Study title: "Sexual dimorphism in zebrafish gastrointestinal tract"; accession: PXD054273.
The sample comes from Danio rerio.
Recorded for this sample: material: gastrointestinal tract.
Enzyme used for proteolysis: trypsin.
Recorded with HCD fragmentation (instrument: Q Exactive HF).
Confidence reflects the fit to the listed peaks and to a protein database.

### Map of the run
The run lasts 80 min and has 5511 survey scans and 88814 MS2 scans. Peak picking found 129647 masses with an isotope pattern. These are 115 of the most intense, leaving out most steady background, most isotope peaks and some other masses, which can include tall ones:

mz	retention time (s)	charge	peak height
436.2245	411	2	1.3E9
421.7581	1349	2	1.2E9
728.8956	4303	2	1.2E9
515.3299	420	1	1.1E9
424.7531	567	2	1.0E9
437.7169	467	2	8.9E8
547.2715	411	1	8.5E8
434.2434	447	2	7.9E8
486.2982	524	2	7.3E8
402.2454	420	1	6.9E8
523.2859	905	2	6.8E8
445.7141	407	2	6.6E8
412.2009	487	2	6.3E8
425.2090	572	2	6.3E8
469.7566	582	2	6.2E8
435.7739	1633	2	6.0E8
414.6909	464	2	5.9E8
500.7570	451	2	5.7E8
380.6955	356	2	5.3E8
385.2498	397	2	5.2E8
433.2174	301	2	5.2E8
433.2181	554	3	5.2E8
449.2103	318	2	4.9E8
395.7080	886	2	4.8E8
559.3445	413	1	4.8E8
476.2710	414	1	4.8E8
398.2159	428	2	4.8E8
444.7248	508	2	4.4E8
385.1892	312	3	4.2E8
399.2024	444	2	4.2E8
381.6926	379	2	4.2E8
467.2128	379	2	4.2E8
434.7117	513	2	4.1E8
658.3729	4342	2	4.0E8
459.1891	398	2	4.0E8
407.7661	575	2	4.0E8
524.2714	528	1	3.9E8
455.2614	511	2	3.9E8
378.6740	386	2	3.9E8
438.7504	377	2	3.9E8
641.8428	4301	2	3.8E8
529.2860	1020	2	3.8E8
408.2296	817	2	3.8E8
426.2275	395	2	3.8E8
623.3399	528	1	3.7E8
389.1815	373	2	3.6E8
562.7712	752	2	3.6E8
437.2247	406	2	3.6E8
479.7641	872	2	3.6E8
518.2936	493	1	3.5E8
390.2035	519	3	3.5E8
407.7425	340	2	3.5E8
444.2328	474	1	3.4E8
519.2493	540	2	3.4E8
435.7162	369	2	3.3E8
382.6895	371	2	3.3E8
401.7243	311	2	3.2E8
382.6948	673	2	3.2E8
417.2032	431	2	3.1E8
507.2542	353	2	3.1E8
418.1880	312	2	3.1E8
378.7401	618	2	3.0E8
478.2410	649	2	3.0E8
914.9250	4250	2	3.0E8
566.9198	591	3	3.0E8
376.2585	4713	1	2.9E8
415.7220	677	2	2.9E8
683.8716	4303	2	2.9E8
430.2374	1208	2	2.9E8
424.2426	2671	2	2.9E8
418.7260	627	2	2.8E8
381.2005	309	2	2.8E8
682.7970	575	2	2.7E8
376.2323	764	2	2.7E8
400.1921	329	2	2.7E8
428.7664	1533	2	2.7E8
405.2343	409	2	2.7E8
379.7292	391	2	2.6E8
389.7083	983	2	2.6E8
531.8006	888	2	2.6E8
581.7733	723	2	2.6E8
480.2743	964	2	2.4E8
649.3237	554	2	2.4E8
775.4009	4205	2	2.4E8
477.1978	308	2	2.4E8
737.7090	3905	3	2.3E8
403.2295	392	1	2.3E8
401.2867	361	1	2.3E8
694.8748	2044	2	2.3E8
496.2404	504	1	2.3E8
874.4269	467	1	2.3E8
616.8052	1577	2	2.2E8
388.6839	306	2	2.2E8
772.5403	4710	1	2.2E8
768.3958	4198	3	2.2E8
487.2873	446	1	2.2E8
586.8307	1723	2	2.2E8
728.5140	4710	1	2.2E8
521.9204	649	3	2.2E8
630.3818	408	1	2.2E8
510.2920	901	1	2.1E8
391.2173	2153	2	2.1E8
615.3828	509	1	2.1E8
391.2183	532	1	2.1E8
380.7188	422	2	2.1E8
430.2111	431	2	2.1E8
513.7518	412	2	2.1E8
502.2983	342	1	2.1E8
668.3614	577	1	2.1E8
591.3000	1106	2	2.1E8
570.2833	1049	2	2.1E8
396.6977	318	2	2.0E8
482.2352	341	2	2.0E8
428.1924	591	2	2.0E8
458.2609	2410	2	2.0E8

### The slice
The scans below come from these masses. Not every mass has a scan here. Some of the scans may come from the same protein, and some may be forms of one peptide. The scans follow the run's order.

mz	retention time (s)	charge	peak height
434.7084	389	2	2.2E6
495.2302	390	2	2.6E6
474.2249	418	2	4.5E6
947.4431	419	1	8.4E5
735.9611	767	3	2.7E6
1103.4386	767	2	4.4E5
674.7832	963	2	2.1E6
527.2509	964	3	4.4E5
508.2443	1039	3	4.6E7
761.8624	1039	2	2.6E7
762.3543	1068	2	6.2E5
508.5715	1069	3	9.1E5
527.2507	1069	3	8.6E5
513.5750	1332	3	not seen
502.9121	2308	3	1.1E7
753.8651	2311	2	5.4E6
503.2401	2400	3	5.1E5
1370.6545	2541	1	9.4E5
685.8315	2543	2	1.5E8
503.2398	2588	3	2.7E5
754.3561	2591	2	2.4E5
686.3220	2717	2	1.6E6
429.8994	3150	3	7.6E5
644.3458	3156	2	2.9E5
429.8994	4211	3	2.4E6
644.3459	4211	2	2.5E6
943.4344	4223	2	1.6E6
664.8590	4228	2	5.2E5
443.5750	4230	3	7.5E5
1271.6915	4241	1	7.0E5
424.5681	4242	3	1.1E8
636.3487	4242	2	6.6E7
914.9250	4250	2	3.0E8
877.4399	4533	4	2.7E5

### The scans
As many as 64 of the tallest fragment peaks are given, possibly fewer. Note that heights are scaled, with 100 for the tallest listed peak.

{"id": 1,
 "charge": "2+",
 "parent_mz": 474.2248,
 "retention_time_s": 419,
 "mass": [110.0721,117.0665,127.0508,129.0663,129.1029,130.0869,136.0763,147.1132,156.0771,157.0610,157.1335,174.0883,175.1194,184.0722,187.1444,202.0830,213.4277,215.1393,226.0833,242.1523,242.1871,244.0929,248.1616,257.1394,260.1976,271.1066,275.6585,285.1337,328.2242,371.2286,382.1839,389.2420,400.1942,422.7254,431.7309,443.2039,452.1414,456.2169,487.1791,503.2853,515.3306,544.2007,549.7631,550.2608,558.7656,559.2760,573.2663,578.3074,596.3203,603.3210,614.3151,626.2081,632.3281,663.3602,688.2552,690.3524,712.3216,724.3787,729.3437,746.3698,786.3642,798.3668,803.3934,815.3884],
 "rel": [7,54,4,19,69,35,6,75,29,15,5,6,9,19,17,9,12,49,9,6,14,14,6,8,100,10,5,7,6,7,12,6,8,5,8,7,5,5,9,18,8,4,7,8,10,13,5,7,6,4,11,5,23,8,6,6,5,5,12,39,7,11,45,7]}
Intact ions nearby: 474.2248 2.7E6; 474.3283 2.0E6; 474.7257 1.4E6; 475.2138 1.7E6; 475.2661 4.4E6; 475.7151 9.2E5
Peak labels: 147.1132 [y1 +K] | 260.1976 [y2 +L] | 389.2420 [y3 +E] | 503.2853 [y4 +N] | 632.3281 [y5 +E] | 746.3698 [y6 +N] | 803.3934 [y7 +G] | 202.0830 [b2 +(cam)-SG] | 688.2552 [b6] | 129.1029 [y1-H2O] | 130.0869 [y1-NH3] | 242.1871 [y2-H2O] | 371.2286 [y3-H2O] | 614.3151 [y5-H2O] | 729.3437 [y6-NH3] | 786.3642 [y7-NH3] | 184.0722 [b2-H2O] | 117.0665 [a1] | 174.0883 [a2] | 226.0833 [NE-H2O internal] | 244.0929 [NE internal] | 487.1791 [NENE internal]
Proposed peptides:
1. (cam)-SGNENELK (prob. 0.90)
From: Alpha-amylase (amy2a, Q6P5J0)

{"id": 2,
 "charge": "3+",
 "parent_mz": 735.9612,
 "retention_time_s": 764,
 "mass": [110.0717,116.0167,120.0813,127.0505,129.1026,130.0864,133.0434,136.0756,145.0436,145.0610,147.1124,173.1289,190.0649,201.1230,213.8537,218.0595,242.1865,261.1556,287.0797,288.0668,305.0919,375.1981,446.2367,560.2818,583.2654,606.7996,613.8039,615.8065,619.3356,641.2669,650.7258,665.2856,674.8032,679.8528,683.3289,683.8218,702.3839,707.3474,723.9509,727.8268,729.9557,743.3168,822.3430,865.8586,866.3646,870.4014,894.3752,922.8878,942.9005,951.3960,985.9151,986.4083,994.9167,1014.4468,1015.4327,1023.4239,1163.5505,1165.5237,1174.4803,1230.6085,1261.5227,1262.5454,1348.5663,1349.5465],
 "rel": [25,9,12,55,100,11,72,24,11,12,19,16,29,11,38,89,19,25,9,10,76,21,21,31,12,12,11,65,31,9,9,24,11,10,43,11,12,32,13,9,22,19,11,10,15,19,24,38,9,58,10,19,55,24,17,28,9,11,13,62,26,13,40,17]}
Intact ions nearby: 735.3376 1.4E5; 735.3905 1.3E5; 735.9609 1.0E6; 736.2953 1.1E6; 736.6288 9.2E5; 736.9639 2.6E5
Peak labels: 147.1124 [y1 +K] | 261.1556 [y2 +N] | 375.1981 [y3 +N] | 446.2367 [y4 +A] | 560.2818 [y5 +N] | 707.3474 [y6 +F] | 870.4014 [y7 +Y] | 1014.4468 [y9 +GS] | 1174.4803 [y10 +C(cam)] | 1261.5227 [y11 +S] | 1348.5663 [y12 +S] | 743.3168 [y13^2 +H] | 822.3430 [y15^2 +GT] | 865.8586 [y16^2 +S] | 894.3752 [y17^2 +G] | 922.8878 [y18^2 +G] | 951.3960 [y19^2 +G] | 994.9167 [y20^2 +S] | 1023.4239 [y21^2 +G] | 218.0595 [b2 +C(cam)G] | 305.0919 [b3 +S] | 129.1026 [y1-H2O] | 130.0864 [y1-NH3] | 942.9005 [y19-NH3^2] | 985.9151 [y20-H2O^2] | 986.4083 [y20-NH3^2] | 287.0797 [b3-H2O] | 133.0434 [a1] | 190.0649 [a2] | 729.9557 [prec-H2O^3] | 127.0505 [GS-H2O internal] | 145.0610 [GS internal] | 110.0717 [immonium H] | 120.0813 [immonium F] | 136.0756 [immonium Y] | 866.3646 [y16^2 13C]
Proposed peptides:
1. C(cam)GSGGGSGTHSSC(cam)GSYFNANNK (prob. 0.99)
From: Alpha-amylase (amy2a, Q6P5J0)

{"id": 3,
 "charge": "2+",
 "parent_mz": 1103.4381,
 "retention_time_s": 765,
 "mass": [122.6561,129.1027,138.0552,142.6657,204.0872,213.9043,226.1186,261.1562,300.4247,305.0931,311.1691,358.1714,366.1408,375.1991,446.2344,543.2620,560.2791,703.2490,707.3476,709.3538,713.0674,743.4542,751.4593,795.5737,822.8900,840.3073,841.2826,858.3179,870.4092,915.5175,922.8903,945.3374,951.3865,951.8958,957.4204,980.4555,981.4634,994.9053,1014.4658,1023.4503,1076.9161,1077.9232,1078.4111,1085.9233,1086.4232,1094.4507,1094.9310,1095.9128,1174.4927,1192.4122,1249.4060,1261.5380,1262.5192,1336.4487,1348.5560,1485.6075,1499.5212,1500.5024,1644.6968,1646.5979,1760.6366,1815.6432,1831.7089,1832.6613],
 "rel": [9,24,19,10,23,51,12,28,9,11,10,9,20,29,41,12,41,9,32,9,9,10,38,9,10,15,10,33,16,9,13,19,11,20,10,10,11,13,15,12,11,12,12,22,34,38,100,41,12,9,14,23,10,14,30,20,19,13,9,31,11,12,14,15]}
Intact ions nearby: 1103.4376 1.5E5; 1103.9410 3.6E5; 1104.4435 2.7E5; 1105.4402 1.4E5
Same neutral mass as scan 2, in a different charge state and at about the same time. Shared peaks include scan 2's y7, y9, y10, y11, y12, y18^2, y19^2 and y20^2.
Peak labels: 261.1562 [y2 +NK] | 375.1991 [y3 +N] | 446.2344 [y4 +A] | 560.2791 [y5 +N] | 707.3476 [y6 +F] | 870.4092 [y7 +Y] | 1014.4658 [y9 +GS] | 1174.4927 [y10 +C(cam)] | 1261.5380 [y11 +S] | 1348.5560 [y12 +S] | 1485.6075 [y13 +H] | 922.8903 [y18^2] | 951.3865 [y19^2 +G] | 994.9053 [y20^2 +S] | 305.0931 [b3 +C(cam)GS] | 858.3179 [b10] | 945.3374 [b11 +S] | 1192.4122 [b13 +SC(cam)] | 1336.4487 [b15 +GS] | 1499.5212 [b16 +Y] | 1646.5979 [b17 +F] | 1760.6366 [b18 +N] | 129.1027 [y1-H2O] | 358.1714 [y3-NH3] | 543.2620 [y5-NH3] | 703.2490 [b9-H2O] | 840.3073 [b10-H2O] | 1094.4507 [prec-H2O^2] | 1094.9310 [prec-NH3^2] | 951.8958 [y19^2 13C]
Proposed peptides:
1. C(cam)GSGGGSGTHSSC(cam)GSYFNANNK (prob. 0.98)
From: Alpha-amylase (amy2a, Q6P5J0)

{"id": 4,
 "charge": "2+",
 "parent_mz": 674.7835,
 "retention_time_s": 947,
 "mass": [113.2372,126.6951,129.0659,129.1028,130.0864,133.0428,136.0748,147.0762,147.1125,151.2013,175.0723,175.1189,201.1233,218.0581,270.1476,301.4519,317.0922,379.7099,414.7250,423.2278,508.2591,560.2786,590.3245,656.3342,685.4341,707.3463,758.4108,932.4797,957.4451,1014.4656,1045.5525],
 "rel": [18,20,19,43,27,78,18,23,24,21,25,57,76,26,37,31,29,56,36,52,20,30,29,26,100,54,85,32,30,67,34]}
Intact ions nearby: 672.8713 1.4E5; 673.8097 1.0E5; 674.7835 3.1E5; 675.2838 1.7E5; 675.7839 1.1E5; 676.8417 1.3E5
Relative to scan 3, this peptide measures about 857.31 Da lighter. Recurring here: that scan's y5, y6 and y9.
Peak labels: 147.1125 [y1 +K] | 560.2786 [y5] | 707.3463 [y6 +F] | 957.4451 [y8 +SY] | 1014.4656 [y9 +G] | 175.0723 [b2 +SS] | 129.1028 [y1-H2O] | 130.0864 [y1-NH3] | 317.0922 [b3-H2O] | 147.0762 [a2] | 133.0428 [immonium C(cam)] | 136.0748 [immonium Y]
Proposed peptides:
1. SSC(cam)GSYFNANNK (prob. 0.99)
From: Alpha-amylase (amy2a, Q6P5J0)

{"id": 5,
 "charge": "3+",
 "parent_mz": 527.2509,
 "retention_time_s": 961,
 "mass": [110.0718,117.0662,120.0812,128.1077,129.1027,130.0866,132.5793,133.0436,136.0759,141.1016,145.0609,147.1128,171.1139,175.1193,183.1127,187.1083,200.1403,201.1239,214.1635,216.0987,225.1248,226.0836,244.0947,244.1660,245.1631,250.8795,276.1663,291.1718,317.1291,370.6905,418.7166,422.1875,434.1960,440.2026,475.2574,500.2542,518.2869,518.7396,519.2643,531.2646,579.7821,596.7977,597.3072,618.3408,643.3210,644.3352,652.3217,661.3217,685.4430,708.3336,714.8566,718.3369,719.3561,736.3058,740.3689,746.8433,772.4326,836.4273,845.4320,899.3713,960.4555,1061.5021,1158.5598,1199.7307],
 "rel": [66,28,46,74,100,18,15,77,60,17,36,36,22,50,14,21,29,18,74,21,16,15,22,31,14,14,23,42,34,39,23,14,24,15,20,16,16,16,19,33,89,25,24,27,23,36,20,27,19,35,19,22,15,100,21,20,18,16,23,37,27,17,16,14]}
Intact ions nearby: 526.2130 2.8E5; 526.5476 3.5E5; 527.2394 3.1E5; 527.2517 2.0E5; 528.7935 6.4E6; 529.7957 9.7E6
Peak labels: 175.1193 [y1 +R] | 276.1663 [y2 +T] | 708.3336 [y5 +D(cam)M(ox)I] | 836.4273 [y6 +K] | 418.7166 [y6^2] | 475.2574 [y7^2 +L] | 596.7977 [y9^2 +NE] | 661.3217 [y10^2 +E] | 718.3369 [y11^2 +N] | 746.8433 [y12^2 +G] | 145.0609 [b2 +SG] | 519.2643 [y4-NH3] | 644.3352 [y5-CH4SO] | 772.4326 [y6-CH4SO] | 531.2646 [y8-NH3^2] | 652.3217 [y10-H2O^2] | 714.8566 [y12-CH4SO^2] | 117.0662 [a2]
Proposed peptides:
1. SGNENELKD(cam)M(ox)ITR (prob. 0.70)
2. something else (prob. 0.30)
From: Alpha-amylase (amy2a, Q6P5J0), if the peptide is right

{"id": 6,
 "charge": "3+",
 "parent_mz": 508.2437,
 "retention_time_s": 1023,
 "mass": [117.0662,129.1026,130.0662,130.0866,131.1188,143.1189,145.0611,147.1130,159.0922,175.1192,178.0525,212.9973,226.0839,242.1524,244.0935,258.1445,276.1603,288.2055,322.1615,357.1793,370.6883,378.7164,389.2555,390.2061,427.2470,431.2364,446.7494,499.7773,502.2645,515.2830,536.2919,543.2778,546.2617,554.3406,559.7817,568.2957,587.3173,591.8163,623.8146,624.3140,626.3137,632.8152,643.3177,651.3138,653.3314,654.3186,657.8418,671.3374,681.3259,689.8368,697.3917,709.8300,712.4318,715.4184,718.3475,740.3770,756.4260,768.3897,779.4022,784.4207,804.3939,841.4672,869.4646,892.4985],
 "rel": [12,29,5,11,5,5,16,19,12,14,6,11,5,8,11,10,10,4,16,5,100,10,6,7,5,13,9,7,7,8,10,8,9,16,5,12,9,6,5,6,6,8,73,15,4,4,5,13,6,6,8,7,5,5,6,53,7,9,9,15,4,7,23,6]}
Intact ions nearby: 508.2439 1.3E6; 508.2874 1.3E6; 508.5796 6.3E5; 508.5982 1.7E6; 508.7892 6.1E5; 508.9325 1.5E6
Peak labels: 175.1192 [y1 +R] | 389.2555 [y3 +IT] | 536.2919 [y4 +M(ox)] | 651.3138 [y5 +D] | 779.4022 [y6 +K] | 390.2061 [y6^2] | 892.4985 [y7 +L] | 446.7494 [y7^2] | 568.2957 [y9^2 +NE] | 632.8152 [y10^2 +E] | 689.8368 [y11^2 +N] | 718.3475 [y12^2 +G] | 145.0611 [b2 +SG] | 587.3173 [y5-CH4SO] | 502.2645 [y8-H2O^2] | 559.7817 [y9-NH3^2] | 623.8146 [y10-H2O^2] | 657.8418 [y11-CH4SO^2] | 681.3259 [y11-NH3^2] | 709.8300 [y12-NH3^2] | 117.0662 [a2] | 357.1793 [NEL internal] | 624.3140 [y10-H2O^2 13C]
Proposed peptides:
1. SGNENELKDM(ox)ITR (prob. 0.99)
From: Alpha-amylase (amy2a, Q6P5J0)

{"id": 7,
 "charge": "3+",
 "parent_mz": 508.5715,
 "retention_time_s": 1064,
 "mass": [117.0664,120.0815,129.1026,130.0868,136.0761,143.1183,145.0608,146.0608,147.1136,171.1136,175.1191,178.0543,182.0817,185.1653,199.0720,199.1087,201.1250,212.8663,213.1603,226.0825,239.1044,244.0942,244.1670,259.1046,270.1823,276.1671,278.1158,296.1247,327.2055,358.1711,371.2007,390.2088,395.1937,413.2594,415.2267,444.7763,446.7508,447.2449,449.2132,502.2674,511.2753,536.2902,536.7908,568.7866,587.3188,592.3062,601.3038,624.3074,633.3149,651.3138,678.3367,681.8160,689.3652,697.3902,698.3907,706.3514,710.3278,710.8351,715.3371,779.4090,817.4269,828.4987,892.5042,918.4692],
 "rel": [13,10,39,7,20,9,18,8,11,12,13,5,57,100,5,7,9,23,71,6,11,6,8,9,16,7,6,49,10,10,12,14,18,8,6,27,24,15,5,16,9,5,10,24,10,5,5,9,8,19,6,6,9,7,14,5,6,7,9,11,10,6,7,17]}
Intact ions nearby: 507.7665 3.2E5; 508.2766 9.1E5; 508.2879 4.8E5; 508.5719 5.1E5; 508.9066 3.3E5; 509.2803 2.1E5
Compared with scan 6, the neutral mass is about 0.98 Da heavier. Recurring here: scan 6's b2, y1, y4, y5, y6, y6^2, y7 and y7^2. Shifted by that mass, divided by the ion's charge: scan 6's y9^2 to 568.7866, y10^2 to 633.3149.
Peak labels: 175.1191 [y1 +R] | 276.1671 [y2 +T] | 536.2902 [y4 +M(ox)I] | 651.3138 [y5 +D] | 779.4090 [y6 +K] | 390.2088 [y6^2] | 892.5042 [y7 +L] | 446.7508 [y7^2] | 511.2753 [y8^2 +E] | 568.7866 [y9^2 +N(deam)] | 633.3149 [y10^2 +E] | 145.0608 [b2 +SG] | 259.1046 [b3 +N] | 587.3188 [y5-CH4SO] | 828.4987 [y7-CH4SO] | 502.2674 [y8-H2O^2] | 536.7908 [y9-CH4SO^2] | 624.3074 [y10-H2O^2] | 681.8160 [y11-NH3^2] | 710.3278 [y12-NH3^2] | 117.0664 [a2] | 710.8351 [y12-NH3^2 13C]
Proposed peptides:
1. SGNEN(deam)ELKDM(ox)ITR (prob. 0.98)
From: Alpha-amylase (amy2a, Q6P5J0)

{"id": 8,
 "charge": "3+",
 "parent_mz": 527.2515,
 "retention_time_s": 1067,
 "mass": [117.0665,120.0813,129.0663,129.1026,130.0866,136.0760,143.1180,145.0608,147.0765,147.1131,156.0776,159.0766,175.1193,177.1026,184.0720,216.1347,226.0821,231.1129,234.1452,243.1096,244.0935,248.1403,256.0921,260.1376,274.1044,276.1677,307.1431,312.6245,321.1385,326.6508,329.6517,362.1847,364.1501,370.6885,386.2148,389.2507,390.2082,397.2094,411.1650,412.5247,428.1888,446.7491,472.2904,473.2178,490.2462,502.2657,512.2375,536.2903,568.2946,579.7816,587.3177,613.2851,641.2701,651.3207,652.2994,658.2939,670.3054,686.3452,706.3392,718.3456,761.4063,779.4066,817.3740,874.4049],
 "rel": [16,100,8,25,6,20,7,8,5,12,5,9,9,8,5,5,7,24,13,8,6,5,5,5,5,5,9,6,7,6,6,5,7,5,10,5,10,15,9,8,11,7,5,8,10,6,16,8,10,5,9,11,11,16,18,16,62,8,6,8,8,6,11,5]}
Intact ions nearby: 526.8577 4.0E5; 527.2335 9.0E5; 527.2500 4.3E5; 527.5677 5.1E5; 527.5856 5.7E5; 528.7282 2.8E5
Peak labels: 175.1193 [y1 +R] | 276.1677 [y2 +T] | 389.2507 [y3 +I] | 536.2903 [y4 +M(ox)] | 651.3207 [y5 +D] | 779.4066 [y6 +K] | 390.2082 [y6^2] | 446.7491 [y7^2 +L] | 568.2946 [y9^2 +NE] | 718.3456 [y11^2 +NE(cam)] | 145.0608 [b2 +SG] | 472.2904 [y4-CH4SO] | 260.1376 [y4-NH3^2] | 587.3177 [y5-CH4SO] | 761.4063 [y6-H2O] | 502.2657 [y8-H2O^2] | 686.3452 [y11-CH4SO^2] | 117.0665 [a2] | 231.1129 [a3]
Proposed peptides:
1. SGNE(cam)NELKDM(ox)ITR (prob. 0.40)
2. (cam)-SGNENELKDM(ox)ITR (prob. 0.30)
3. something else (prob. 0.30)
From: Alpha-amylase (amy2a, Q6P5J0), if the peptide is right

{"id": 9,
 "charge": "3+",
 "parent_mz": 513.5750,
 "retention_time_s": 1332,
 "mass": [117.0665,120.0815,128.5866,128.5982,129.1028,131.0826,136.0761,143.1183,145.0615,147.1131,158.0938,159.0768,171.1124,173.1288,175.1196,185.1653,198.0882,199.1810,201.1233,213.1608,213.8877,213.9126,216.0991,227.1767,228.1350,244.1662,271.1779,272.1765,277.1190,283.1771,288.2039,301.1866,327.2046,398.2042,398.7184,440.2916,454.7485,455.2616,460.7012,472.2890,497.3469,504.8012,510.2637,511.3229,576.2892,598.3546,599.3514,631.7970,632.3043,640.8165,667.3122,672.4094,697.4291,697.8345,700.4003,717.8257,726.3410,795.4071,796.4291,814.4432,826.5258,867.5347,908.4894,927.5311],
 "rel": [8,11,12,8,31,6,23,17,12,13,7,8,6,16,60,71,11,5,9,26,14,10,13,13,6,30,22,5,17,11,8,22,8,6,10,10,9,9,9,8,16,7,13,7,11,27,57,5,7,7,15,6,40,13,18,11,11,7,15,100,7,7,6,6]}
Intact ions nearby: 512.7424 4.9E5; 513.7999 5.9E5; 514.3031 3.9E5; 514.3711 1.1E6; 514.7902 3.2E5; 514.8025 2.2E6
Compared with scan 6, the neutral mass is about 15.99 Da heavier. Recurring here: scan 6's b2 and y1. Moved by the same mass, divided by the ion's charge: that scan's y5 to 667.3122, y6 to 795.4071, y6^2 to 398.2042, y7 to 908.4894, y7^2 to 454.7485.
Peak labels: 175.1196 [y1 +R] | 667.3122 [y5] | 795.4071 [y6 +K] | 398.2042 [y6^2] | 908.4894 [y7 +L] | 454.7485 [y7^2] | 576.2892 [y9^2 +NE] | 640.8165 [y10^2 +E] | 697.8345 [y11^2 +N] | 726.3410 [y12^2 +G] | 145.0615 [b2 +SG] | 158.0938 [y1-NH3] | 510.2637 [y8-H2O^2] | 632.3043 [y10-NH3^2] | 717.8257 [y12-NH3^2] | 117.0665 [a2]
Proposed peptides:
1. SGNENELKDM(diox)ITR (prob. 0.85)
2. something else (prob. 0.15)
From: Alpha-amylase (amy2a, Q6P5J0)

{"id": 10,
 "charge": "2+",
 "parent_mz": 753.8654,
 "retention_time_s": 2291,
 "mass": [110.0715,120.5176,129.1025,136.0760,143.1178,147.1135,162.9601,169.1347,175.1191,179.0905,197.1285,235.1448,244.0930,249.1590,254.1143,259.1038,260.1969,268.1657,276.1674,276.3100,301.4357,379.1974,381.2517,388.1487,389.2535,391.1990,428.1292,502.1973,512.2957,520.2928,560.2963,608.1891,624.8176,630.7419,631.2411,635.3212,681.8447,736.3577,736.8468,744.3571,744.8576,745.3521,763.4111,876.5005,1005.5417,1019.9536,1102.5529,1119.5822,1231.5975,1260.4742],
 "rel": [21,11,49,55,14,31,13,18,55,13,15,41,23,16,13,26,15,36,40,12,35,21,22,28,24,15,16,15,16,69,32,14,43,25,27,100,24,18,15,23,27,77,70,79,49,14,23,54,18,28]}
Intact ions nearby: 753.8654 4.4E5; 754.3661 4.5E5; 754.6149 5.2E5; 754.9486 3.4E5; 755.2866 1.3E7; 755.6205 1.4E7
Against scan 6, this peptide measures about 15.99 Da lighter. Shared peaks include that scan's y1 and y3. Shifted by that mass, divided by the ion's charge: scan 6's y4 to 520.2928, y5 to 635.3212, y6 to 763.4111, y7 to 876.5005, y9^2 to 560.2963.
Peak labels: 175.1191 [y1 +R] | 276.1674 [y2 +T] | 389.2535 [y3 +I] | 520.2928 [y4 +M] | 635.3212 [y5 +D] | 763.4111 [y6 +K] | 876.5005 [y7 +L] | 1005.5417 [y8 +E] | 1119.5822 [y9 +N] | 560.2963 [y9^2] | 624.8176 [y10^2 +E] | 681.8447 [y11^2 +N] | 259.1038 [b3 +SGN] | 388.1487 [b4 +E] | 502.1973 [b5 +N] | 631.2411 [b6 +E] | 1102.5529 [y9-NH3] | 1231.5975 [y10-NH3] | 744.8576 [prec-H2O^2] | 745.3521 [prec-NH3^2] | 244.0930 [NE internal]
Proposed peptides:
1. SGNENELKDMITR (prob. 0.99)
From: Alpha-amylase (amy2a, Q6P5J0)

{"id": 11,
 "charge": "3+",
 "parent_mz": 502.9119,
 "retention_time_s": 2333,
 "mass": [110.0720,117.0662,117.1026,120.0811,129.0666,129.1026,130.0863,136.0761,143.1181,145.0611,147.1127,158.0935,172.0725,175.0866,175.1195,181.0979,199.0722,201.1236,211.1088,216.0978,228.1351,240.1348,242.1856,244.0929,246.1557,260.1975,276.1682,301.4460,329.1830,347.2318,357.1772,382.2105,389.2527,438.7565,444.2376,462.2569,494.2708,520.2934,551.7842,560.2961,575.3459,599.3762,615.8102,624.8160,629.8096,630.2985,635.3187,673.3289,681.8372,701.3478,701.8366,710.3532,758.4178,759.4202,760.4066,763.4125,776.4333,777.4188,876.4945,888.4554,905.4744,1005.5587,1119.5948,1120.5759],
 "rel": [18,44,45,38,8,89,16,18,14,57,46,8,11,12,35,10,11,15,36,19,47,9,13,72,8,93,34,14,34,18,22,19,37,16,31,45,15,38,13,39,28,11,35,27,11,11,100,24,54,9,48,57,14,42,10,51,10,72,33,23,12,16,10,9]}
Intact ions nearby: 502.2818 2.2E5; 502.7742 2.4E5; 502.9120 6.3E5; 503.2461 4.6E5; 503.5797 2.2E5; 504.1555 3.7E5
The same neutral mass as scan 10, in a different charge state. Recurring here: scan 10's y5, y6, y7, y8, y9, y9^2, y10^2 and y11^2.
Peak labels: 175.1195 [y1 +R] | 276.1682 [y2 +T] | 389.2527 [y3 +I] | 520.2934 [y4 +M] | 635.3187 [y5 +D] | 763.4125 [y6 +K] | 382.2105 [y6^2] | 876.4945 [y7 +L] | 438.7565 [y7^2] | 1005.5587 [y8 +E] | 1119.5948 [y9 +N] | 560.2961 [y9^2] | 624.8160 [y10^2 +E] | 681.8372 [y11^2 +N] | 710.3532 [y12^2 +G] | 145.0611 [b2 +SG] | 158.0935 [y1-NH3] | 494.2708 [y8-H2O^2] | 551.7842 [y9-NH3^2] | 615.8102 [y10-H2O^2] | 673.3289 [y11-NH3^2] | 701.3478 [y12-H2O^2] | 701.8366 [y12-NH3^2] | 117.0662 [a2] | 172.0725 [GN internal] | 216.0978 [NE-CO internal] | 242.1856 [LK internal] | 244.0929 [NE internal] | 357.1772 [NEL internal]
Proposed peptides:
1. SGNENELKDMITR (prob. 0.99)
From: Alpha-amylase (amy2a, Q6P5J0)

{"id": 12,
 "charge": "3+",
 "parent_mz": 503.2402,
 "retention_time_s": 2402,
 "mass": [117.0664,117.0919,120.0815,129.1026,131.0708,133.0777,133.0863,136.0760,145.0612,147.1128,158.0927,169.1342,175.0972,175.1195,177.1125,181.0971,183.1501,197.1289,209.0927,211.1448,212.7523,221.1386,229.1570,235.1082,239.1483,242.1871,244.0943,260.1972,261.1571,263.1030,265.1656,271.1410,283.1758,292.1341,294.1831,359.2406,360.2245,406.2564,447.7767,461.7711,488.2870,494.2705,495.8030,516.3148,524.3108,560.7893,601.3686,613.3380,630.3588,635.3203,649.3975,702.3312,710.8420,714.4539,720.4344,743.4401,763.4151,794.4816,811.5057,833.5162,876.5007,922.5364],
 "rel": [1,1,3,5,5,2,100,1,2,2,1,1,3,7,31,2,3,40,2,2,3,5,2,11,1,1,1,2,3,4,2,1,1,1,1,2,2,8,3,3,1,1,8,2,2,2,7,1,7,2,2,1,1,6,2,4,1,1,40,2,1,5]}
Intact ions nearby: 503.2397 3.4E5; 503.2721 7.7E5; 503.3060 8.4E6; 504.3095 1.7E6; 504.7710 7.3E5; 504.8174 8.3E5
Against scan 10, this peptide measures about 0.98 Da heavier. Recurring here: that scan's y1, y5, y6 and y7. Shifted by that mass, divided by the ion's charge: that scan's y9^2 to 560.7893.
Peak labels: 175.1195 [y1 +R] | 635.3203 [y5] | 763.4151 [y6 +K] | 876.5007 [y7 +L] | 560.7893 [y9^2 +N(deam)E] | 710.8420 [y12^2 +GNE] | 145.0612 [b2 +SG] | 158.0927 [y1-NH3] | 494.2705 [y8-H2O^2] | 702.3312 [y12-NH3^2] | 117.0664 [a2]
Proposed peptides:
1. SGNEN(deam)ELKDMITR (prob. 0.80)
2. SGN(deam)ENELKDMITR (prob. 0.05)
3. something else (prob. 0.15)
From: Alpha-amylase (amy2a, Q6P5J0)

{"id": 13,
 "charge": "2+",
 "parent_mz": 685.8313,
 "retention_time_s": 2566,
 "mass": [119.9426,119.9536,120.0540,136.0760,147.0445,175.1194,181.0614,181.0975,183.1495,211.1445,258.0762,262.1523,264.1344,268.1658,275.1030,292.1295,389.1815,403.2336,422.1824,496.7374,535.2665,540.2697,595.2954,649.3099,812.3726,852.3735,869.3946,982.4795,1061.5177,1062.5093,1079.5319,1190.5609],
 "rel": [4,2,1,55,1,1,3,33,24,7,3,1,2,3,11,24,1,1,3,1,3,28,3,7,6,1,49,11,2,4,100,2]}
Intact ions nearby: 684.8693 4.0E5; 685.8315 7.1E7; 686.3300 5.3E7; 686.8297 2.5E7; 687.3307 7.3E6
Peak labels: 175.1194 [y1 +R] | 262.1523 [y2 +S] | 422.1824 [y3 +C(cam)] | 535.2665 [y4 +L] | 649.3099 [y5 +N] | 812.3726 [y6 +Y] | 869.3946 [y7 +G] | 982.4795 [y8 +I] | 1079.5319 [y9 +P] | 540.2697 [y9^2] | 292.1295 [b2 +YQ] | 389.1815 [b3 +P] | 852.3735 [y7-NH3] | 1061.5177 [y9-H2O] | 1062.5093 [y9-NH3] | 1190.5609 [y10-NH3] | 595.2954 [y10-H2O^2] | 275.1030 [b2-NH3] | 264.1344 [a2] | 183.1495 [PI-CO internal] | 211.1445 [PI internal] | 268.1658 [PIG internal] | 136.0760 [immonium Y]
Proposed peptides:
1. YQPIGYNLC(cam)SR (prob. 0.99)
From: Alpha-amylase (amy2a, Q6P5J0)

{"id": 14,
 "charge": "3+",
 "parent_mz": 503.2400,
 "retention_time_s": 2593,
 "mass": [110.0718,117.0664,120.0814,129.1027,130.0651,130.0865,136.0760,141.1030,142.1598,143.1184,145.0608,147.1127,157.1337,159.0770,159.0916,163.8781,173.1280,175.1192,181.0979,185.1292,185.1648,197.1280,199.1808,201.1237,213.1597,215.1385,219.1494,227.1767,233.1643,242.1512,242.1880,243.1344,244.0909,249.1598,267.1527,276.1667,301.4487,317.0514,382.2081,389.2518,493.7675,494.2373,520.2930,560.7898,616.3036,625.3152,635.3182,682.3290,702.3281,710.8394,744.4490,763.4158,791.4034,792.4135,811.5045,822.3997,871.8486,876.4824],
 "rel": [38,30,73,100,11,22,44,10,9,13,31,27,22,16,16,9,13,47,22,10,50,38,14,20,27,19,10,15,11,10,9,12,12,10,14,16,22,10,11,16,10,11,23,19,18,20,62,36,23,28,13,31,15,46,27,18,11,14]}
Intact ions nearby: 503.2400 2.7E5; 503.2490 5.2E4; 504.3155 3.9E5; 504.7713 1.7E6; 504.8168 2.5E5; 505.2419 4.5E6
Relative to scan 10, the neutral mass is about 0.98 Da heavier. Recurring here: scan 10's y1, y2, y3, y4, y5 and y6. Shifted by that mass, divided by the ion's charge: that scan's y9^2 to 560.7898, y10^2 to 625.3152, y11^2 to 682.3290.
Peak labels: 175.1192 [y1 +R] | 276.1667 [y2 +T] | 389.2518 [y3 +I] | 520.2930 [y4 +M] | 635.3182 [y5 +D] | 763.4158 [y6 +K] | 382.2081 [y6^2] | 560.7898 [y9^2 +N(deam)EL] | 625.3152 [y10^2 +E] | 682.3290 [y11^2 +N] | 710.8394 [y12^2 +G] | 145.0608 [b2 +SG] | 616.3036 [y10-H2O^2] | 702.3281 [y12-NH3^2] | 117.0664 [a2]
Proposed peptides:
1. SGNEN(deam)ELKDMITR (prob. 0.95)
From: Alpha-amylase (amy2a, Q6P5J0)

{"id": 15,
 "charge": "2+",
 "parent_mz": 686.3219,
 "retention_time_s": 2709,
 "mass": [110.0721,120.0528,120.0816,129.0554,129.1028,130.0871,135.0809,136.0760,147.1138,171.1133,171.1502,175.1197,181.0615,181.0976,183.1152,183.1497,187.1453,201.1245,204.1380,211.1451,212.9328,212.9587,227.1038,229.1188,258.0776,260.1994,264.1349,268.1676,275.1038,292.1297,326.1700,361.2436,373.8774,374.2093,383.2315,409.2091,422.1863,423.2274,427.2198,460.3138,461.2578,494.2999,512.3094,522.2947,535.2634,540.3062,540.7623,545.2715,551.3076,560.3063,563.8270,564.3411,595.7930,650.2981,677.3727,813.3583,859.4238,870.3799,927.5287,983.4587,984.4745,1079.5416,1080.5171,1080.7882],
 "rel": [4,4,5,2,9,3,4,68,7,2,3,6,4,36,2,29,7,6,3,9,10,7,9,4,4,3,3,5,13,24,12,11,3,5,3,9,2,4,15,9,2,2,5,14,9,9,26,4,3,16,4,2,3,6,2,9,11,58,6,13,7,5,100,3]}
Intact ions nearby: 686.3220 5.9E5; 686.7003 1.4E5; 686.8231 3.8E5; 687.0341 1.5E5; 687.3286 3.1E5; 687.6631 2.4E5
Against scan 13, this peptide measures about 0.98 Da heavier. Shared peaks include that scan's b2, y1, y3 and y4. Moved by the same mass: scan 13's y5 to 650.2981, y6 to 813.3583, y7 to 870.3799, y8 to 983.4587, y9 to 1080.5171.
Peak labels: 175.1197 [y1 +R] | 422.1863 [y3 +C(cam)S] | 535.2634 [y4 +L] | 650.2981 [y5 +N(deam)] | 813.3583 [y6 +Y] | 870.3799 [y7 +G] | 983.4587 [y8 +I] | 1080.5171 [y9 +P] | 540.7623 [y9^2] | 292.1297 [b2 +YQ] | 595.7930 [y10-H2O^2] | 275.1038 [b2-NH3] | 264.1349 [a2] | 171.1133 [IG internal] | 183.1497 [PI-CO internal] | 201.1245 [N(deam)L-CO internal] | 211.1451 [PI internal] | 229.1188 [N(deam)L internal] | 268.1676 [PIG internal] | 136.0760 [immonium Y]
Proposed peptides:
1. YQPIGYN(deam)LC(cam)SR (prob. 0.99)
From: Alpha-amylase (amy2a, Q6P5J0)

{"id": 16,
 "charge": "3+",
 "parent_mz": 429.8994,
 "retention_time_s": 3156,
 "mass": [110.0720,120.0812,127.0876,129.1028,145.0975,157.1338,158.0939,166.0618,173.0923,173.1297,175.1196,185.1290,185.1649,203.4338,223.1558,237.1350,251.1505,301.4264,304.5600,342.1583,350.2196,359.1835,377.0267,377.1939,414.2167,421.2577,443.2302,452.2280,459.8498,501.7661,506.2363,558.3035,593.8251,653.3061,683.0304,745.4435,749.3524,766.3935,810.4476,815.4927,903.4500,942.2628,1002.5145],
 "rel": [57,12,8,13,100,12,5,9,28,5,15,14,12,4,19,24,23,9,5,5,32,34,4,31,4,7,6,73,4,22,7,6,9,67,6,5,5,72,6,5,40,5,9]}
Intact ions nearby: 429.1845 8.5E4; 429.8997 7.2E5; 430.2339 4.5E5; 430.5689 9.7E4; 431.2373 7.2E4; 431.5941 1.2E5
Peak labels: 175.1196 [y1 +R] | 377.1939 [y2 +W(ox)] | 506.2363 [y3 +E] | 653.3061 [y4 +F] | 766.3935 [y5 +L] | 903.4500 [y6 +H] | 452.2280 [y6^2] | 1002.5145 [y7 +V] | 501.7661 [y7^2] | 558.3035 [y8^2 +I] | 593.8251 [y9^2 +A] | 173.0923 [b2 +TA] | 158.0939 [y1-NH3] | 359.1835 [y2-H2O] | 145.0975 [a2] | 157.1338 [AI-CO internal] | 185.1290 [AI internal] | 223.1558 [HL-CO internal] | 237.1350 [VH internal] | 251.1505 [HL internal] | 350.2196 [IVH internal] | 421.2577 [AIVH internal] | 110.0720 [immonium H] | 120.0812 [immonium F]
Proposed peptides:
1. TAIVHLFEW(ox)R (prob. 0.90)
From: Alpha-amylase (amy2a, Q6P5J0)

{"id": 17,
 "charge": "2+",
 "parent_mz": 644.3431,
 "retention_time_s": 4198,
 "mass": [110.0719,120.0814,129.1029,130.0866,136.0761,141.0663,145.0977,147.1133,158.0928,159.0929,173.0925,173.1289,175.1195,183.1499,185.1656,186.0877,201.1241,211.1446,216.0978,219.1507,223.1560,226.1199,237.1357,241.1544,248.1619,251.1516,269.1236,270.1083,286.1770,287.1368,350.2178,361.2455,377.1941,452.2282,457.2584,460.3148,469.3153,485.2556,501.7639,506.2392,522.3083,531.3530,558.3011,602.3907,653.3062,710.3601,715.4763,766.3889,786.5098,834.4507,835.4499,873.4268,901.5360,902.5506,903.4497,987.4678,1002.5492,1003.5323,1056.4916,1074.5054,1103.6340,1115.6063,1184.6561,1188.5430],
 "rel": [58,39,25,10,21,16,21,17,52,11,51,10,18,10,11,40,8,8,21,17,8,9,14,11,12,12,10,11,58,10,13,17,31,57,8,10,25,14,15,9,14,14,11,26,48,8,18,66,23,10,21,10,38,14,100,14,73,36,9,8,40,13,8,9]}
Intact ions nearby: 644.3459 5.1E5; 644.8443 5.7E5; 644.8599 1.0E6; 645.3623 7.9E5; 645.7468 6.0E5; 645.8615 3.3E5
The same neutral mass as scan 16, in a different charge state, but 17 min later. The peaks in common include that scan's y2, y3, y4, y5, y6, y6^2, y7^2 and y8^2.
Peak labels: 175.1195 [y1 +R] | 377.1941 [y2 +W(ox)] | 506.2392 [y3 +E] | 653.3062 [y4 +F] | 766.3889 [y5 +L] | 903.4497 [y6 +H] | 452.2282 [y6^2] | 501.7639 [y7^2 +V] | 1115.6063 [y8 +I] | 558.3011 [y8^2] | 173.0925 [b2 +TA] | 286.1770 [b3 +I] | 522.3083 [b5 +VH] | 158.0928 [y1-NH3] | 145.0977 [a2] | 223.1560 [HL-CO internal] | 237.1357 [VH internal] | 251.1516 [HL internal] | 350.2178 [IVH internal] | 110.0719 [immonium H] | 120.0814 [immonium F] | 159.0929 [immonium W]
Proposed peptides:
1. TAIVHLFEW(ox)R (prob. 0.90)
From: Alpha-amylase (amy2a, Q6P5J0)

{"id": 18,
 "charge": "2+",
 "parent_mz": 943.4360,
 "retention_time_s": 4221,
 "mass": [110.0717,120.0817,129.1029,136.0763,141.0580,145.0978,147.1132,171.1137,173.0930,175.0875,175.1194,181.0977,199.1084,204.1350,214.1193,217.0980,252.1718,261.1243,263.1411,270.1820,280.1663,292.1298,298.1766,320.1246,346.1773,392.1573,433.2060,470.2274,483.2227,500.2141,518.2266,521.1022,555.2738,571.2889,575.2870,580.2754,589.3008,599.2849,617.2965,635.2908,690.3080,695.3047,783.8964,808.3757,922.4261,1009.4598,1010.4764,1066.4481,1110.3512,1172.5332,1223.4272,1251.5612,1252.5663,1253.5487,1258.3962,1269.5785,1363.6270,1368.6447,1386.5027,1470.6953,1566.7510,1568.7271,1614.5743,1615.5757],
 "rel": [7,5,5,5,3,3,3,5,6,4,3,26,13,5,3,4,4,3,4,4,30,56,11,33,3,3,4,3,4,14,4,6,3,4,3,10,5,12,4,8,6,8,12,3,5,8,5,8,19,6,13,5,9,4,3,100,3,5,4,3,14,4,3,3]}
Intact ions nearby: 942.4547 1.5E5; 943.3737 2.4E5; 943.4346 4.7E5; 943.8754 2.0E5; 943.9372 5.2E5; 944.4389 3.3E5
Peak labels: 147.1132 [y1 +K] | 204.1350 [y2 +G] | 433.2060 [y4 +ND] | 580.2754 [y5 +F] | 695.3047 [y6 +D] | 922.4261 [y8 +NL] | 1009.4598 [y9 +S] | 1172.5332 [y10 +Y] | 1269.5785 [y11 +P] | 635.2908 [y11^2] | 1368.6447 [y12 +V] | 1566.7510 [y14 +PT] | 320.1246 [b2 +D(cam)F] | 518.2266 [b4 +PT] | 617.2965 [b5 +V] | 129.1029 [y1-H2O] | 1251.5612 [y11-H2O] | 1252.5663 [y11-NH3] | 500.2141 [b4-H2O] | 599.2849 [b5-H2O] | 292.1298 [a2] | 589.3008 [a5] | 171.1137 [PT-CO internal] | 181.0977 [PT-H2O internal] | 199.1084 [PT internal] | 261.1243 [PY internal] | 280.1663 [PTV-H2O internal] | 298.1766 [PTV internal] | 346.1773 [FPT internal] | 575.2870 [PYSNL internal] | 690.3080 [PYSNLD internal] | 120.0817 [immonium F] | 136.0763 [immonium Y]
Proposed peptides:
1. D(cam)FPTVPYSNLDFNDGK (prob. 0.35)
2. (cam)-DFPTVPYSNLDFNDGK (prob. 0.35)
3. something else (prob. 0.30)
From: Alpha-amylase (amy2a, Q6P5J0), if the peptide is right

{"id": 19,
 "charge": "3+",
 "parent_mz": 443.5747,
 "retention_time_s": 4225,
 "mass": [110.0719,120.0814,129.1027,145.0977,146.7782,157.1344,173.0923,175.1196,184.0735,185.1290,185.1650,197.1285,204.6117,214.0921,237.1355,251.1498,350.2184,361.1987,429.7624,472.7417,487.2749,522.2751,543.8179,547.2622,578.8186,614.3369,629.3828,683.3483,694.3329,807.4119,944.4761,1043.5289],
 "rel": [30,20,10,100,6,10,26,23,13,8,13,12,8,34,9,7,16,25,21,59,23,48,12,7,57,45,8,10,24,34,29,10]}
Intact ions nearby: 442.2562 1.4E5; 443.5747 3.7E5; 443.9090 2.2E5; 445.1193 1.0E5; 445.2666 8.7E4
Compared with scan 16, this peptide measures about 41.03 Da heavier. The peaks in common include that scan's b2 and y1. Moved by the same mass, divided by the ion's charge: scan 16's y3 to 547.2622, y4 to 694.3329, y5 to 807.4119, y6 to 944.4761, y6^2 to 472.7417.
Peak labels: 175.1196 [y1 +R] | 361.1987 [y2 +W] | 547.2622 [y3 +E(cam)] | 694.3329 [y4 +F] | 807.4119 [y5 +L] | 944.4761 [y6 +H] | 472.7417 [y6^2] | 522.2751 [y7^2 +V] | 578.8186 [y8^2 +I] | 614.3369 [y9^2 +A] | 173.0923 [b2 +TA] | 145.0977 [a2] | 157.1344 [AI-CO internal] | 185.1290 [AI internal] | 237.1355 [VH internal] | 251.1498 [HL internal] | 350.2184 [IVH internal] | 110.0719 [immonium H] | 120.0814 [immonium F]
Proposed peptides:
1. TAIVHLFE(cam)WR (prob. 0.90)
From: Alpha-amylase (amy2a, Q6P5J0)

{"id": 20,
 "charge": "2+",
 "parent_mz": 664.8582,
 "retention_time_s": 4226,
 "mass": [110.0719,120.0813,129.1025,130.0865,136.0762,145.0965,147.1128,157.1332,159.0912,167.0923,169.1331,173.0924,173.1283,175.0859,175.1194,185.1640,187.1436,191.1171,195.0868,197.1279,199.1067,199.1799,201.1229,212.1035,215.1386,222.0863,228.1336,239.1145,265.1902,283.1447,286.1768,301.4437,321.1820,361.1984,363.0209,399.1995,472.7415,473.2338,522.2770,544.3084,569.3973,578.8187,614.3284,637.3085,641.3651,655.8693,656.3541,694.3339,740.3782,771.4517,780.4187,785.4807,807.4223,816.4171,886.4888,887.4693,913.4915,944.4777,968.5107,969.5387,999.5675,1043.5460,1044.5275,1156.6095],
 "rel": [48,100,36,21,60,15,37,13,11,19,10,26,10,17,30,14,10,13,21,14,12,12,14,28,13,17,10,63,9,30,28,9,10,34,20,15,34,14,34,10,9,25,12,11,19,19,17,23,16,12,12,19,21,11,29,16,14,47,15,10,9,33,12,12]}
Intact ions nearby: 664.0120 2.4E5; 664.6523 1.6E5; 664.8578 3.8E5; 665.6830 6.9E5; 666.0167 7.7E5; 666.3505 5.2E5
Same neutral mass as scan 19, in a different charge state and at about the same time. The peaks in common include that scan's y2, y4, y5, y6, y6^2, y7^2, y8^2 and y9^2.
Peak labels: 175.1194 [y1 +R] | 361.1984 [y2 +W] | 694.3339 [y4 +FE(cam)] | 807.4223 [y5 +L] | 944.4777 [y6 +H] | 472.7415 [y6^2] | 1043.5460 [y7 +V] | 522.2770 [y7^2] | 578.8187 [y8^2 +I] | 614.3284 [y9^2 +A] | 173.0924 [b2 +TA] | 286.1768 [b3 +I] | 968.5107 [b8] | 145.0965 [a2] | 656.3541 [prec-NH3^2] | 110.0719 [immonium H] | 120.0813 [immonium F] | 159.0912 [immonium W]
Proposed peptides:
1. TAIVHLFE(cam)WR (prob. 0.65)
2. something else (prob. 0.35)
From: Alpha-amylase (amy2a, Q6P5J0), if the peptide is right

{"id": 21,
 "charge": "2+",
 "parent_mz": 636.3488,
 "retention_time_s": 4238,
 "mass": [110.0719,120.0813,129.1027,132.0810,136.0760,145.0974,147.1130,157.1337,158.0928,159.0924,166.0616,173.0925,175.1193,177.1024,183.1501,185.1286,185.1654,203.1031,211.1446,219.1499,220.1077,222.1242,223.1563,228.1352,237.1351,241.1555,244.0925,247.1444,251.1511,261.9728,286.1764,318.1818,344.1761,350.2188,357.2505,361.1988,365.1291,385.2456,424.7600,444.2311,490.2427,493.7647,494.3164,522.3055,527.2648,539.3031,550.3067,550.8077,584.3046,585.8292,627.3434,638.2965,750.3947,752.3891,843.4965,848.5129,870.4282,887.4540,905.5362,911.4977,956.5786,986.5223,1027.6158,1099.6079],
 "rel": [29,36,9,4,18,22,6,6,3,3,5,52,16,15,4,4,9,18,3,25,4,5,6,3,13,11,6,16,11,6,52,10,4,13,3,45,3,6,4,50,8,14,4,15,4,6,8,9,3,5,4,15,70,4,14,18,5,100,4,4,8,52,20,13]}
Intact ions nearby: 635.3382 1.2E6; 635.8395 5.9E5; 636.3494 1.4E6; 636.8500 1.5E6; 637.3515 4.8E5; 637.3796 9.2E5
Compared with scan 19, this peptide measures about 57.02 Da lighter. Recurring here: that scan's b2, y1 and y2. Shifted by that mass, divided by the ion's charge: scan 19's y3 to 490.2427, y5 to 750.3947, y6 to 887.4540, y6^2 to 444.2311, y7^2 to 493.7647.
Peak labels: 175.1193 [y1 +R] | 361.1988 [y2 +W] | 490.2427 [y3 +E] | 750.3947 [y5 +LF] | 887.4540 [y6 +H] | 444.2311 [y6^2] | 986.5223 [y7 +V] | 493.7647 [y7^2] | 1099.6079 [y8 +I] | 550.3067 [y8^2] | 585.8292 [y9^2 +A] | 173.0925 [b2 +TA] | 286.1764 [b3 +I] | 385.2456 [b4 +V] | 522.3055 [b5 +H] | 911.4977 [b8 +LFE] | 158.0928 [y1-NH3] | 344.1761 [y2-NH3] | 870.4282 [y6-NH3] | 145.0974 [a2] | 357.2505 [a4] | 627.3434 [prec-H2O^2] | 157.1337 [AI-CO internal] | 185.1286 [AI internal] | 223.1563 [HL-CO internal] | 237.1351 [VH internal] | 251.1511 [HL internal] | 350.2188 [IVH internal] | 527.2648 [HLFE internal] | 110.0719 [immonium H] | 120.0813 [immonium F] | 159.0924 [immonium W] | 550.8077 [y8^2 13C]
Proposed peptides:
1. TAIVHLFEWR (prob. 0.99)
From: Alpha-amylase (amy2a, Q6P5J0)

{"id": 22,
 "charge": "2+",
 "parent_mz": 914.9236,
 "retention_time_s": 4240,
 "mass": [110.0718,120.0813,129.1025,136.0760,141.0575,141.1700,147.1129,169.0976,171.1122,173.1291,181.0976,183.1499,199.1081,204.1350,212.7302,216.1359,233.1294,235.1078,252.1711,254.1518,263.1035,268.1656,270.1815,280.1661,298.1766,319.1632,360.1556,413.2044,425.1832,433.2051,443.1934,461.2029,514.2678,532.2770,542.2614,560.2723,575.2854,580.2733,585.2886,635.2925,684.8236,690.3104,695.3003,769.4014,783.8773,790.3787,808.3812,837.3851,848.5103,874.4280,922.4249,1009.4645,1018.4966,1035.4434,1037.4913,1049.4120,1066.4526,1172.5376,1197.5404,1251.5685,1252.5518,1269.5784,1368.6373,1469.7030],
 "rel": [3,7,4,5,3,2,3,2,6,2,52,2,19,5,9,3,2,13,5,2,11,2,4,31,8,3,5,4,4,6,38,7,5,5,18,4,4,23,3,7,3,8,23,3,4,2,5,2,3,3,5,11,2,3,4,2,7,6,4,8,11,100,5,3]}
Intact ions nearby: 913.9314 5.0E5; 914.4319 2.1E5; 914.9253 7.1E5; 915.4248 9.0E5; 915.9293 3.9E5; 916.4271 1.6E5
Peak labels: 147.1129 [y1 +K] | 204.1350 [y2 +G] | 319.1632 [y3 +D] | 433.2051 [y4 +N] | 580.2733 [y5 +F] | 695.3003 [y6 +D] | 808.3812 [y7 +L] | 922.4249 [y8 +N] | 1009.4645 [y9 +S] | 1269.5784 [y11 +PY] | 635.2925 [y11^2] | 1368.6373 [y12 +V] | 684.8236 [y12^2] | 1469.7030 [y13 +T] | 783.8773 [y14^2 +P] | 263.1035 [b2 +DF] | 360.1556 [b3 +P] | 461.2029 [b4 +T] | 560.2723 [b5 +V] | 129.1025 [y1-H2O] | 790.3787 [y7-H2O] | 1251.5685 [y11-H2O] | 1252.5518 [y11-NH3] | 443.1934 [b4-H2O] | 542.2614 [b5-H2O] | 235.1078 [a2] | 532.2770 [a5] | 171.1122 [PT-CO internal] | 181.0976 [PT-H2O internal] | 199.1081 [PT internal] | 280.1661 [PTV-H2O internal] | 298.1766 [PTV internal] | 575.2854 [PYSNL internal] | 690.3104 [PYSNLD internal] | 120.0813 [immonium F] | 136.0760 [immonium Y]
Proposed peptides:
1. DFPTVPYSNLDFNDGK (prob. 0.99)
From: Alpha-amylase (amy2a, Q6P5J0)

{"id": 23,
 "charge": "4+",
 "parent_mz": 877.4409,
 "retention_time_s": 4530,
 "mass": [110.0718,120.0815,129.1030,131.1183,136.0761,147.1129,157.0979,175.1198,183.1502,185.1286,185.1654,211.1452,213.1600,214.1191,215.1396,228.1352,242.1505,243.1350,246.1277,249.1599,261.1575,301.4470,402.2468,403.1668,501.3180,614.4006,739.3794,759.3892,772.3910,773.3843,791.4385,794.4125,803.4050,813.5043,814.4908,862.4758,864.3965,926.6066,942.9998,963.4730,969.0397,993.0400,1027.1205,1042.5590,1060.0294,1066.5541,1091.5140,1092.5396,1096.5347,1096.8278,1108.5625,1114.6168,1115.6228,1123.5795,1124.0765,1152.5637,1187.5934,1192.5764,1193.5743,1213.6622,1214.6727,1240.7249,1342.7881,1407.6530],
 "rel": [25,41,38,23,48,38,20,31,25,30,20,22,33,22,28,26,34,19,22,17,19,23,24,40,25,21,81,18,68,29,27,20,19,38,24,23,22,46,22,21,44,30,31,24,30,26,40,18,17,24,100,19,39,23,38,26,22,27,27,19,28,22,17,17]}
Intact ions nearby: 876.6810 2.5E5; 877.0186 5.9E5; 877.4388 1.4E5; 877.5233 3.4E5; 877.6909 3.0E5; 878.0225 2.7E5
Peak labels: 175.1198 [y1 +R] | 772.3910 [y5] | 1192.5764 [y8 +PWH] | 1407.6530 [y10 +TN] | 803.4050 [y12^2 +VV] | 1060.0294 [y17^2] | 1108.5625 [y18^2 +P] | 739.3794 [y18^3] | 864.3965 [b9] | 963.4730 [b10 +V] | 1091.5140 [b11 +Q] | 794.4125 [y12-H2O^2] | 1187.5934 [b12-NH3] | 249.1599 [a2] | 214.1191 [GGV internal] | 110.0718 [immonium H] | 120.0815 [immonium F] | 136.0761 [immonium Y] | 1193.5743 [y8 13C]
Proposed peptides:
1. YLGPN(deam)GFGGVQISPPSESIVVTNPWHPWWQR (prob. 0.65)
2. YLGPNGFGGVQISPPSESIVVTNPWHPWWQR at M+1 (prob. 0.10)
3. something else (prob. 0.25)
From: Alpha-amylase (amy2a, Q6P5J0), if the peptide is right

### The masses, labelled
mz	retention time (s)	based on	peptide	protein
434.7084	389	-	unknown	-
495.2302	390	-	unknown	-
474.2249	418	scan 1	(cam)-SGNENELK	amy2a
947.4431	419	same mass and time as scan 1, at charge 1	(cam)-SGNENELK	amy2a
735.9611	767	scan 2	C(cam)GSGGGSGTHSSC(cam)GSYFNANNK	amy2a
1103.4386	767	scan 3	C(cam)GSGGGSGTHSSC(cam)GSYFNANNK	amy2a
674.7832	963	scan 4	SSC(cam)GSYFNANNK	amy2a
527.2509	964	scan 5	SGNENELKD(cam)M(ox)ITR (uncertain)	amy2a, if the peptide is right
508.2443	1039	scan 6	SGNENELKDM(ox)ITR	amy2a
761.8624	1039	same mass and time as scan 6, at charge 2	SGNENELKDM(ox)ITR	amy2a
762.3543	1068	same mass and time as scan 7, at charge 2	SGNEN(deam)ELKDM(ox)ITR	amy2a
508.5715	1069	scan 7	SGNEN(deam)ELKDM(ox)ITR	amy2a
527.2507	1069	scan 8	SGNE(cam)NELKDM(ox)ITR (only a guess)	amy2a, if the peptide is right
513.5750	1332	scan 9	SGNENELKDM(diox)ITR	amy2a
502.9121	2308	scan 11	SGNENELKDMITR	amy2a
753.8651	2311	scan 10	SGNENELKDMITR	amy2a
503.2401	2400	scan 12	SGNEN(deam)ELKDMITR (site uncertain)	amy2a
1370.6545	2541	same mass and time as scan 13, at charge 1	YQPIGYNLC(cam)SR	amy2a
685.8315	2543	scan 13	YQPIGYNLC(cam)SR	amy2a
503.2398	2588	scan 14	SGNEN(deam)ELKDMITR	amy2a
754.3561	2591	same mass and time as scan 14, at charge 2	SGNEN(deam)ELKDMITR	amy2a
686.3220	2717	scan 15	YQPIGYN(deam)LC(cam)SR	amy2a
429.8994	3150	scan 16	TAIVHLFEW(ox)R	amy2a
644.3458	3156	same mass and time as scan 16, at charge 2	TAIVHLFEW(ox)R	amy2a
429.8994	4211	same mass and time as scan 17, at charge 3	TAIVHLFEW(ox)R	amy2a
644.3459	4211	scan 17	TAIVHLFEW(ox)R	amy2a
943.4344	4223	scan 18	D(cam)FPTVPYSNLDFNDGK (only a guess)	amy2a, if the peptide is right
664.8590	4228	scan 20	TAIVHLFE(cam)WR (uncertain)	amy2a, if the peptide is right
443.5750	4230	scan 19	TAIVHLFE(cam)WR	amy2a
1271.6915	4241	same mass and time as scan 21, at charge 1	TAIVHLFEWR	amy2a
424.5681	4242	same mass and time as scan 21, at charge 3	TAIVHLFEWR	amy2a
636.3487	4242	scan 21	TAIVHLFEWR	amy2a
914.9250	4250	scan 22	DFPTVPYSNLDFNDGK	amy2a
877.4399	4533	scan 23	YLGPN(deam)GFGGVQISPPSESIVVTNPWHPWWQR (uncertain)	amy2a, if the peptide is right

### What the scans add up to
- Scans 1, 2, 3, 4, 6, 7, 9, 10, 11, 12, 13, 14, 15, 16, 17, 19, 21 and 22: 7 peptides of Alpha-amylase (amy2a, Q6P5J0). These scans cover residues 26-35, 77-100 and 118-155 of its 512 residues. Scans 5, 8, 18, 20 and 23 may belong here too.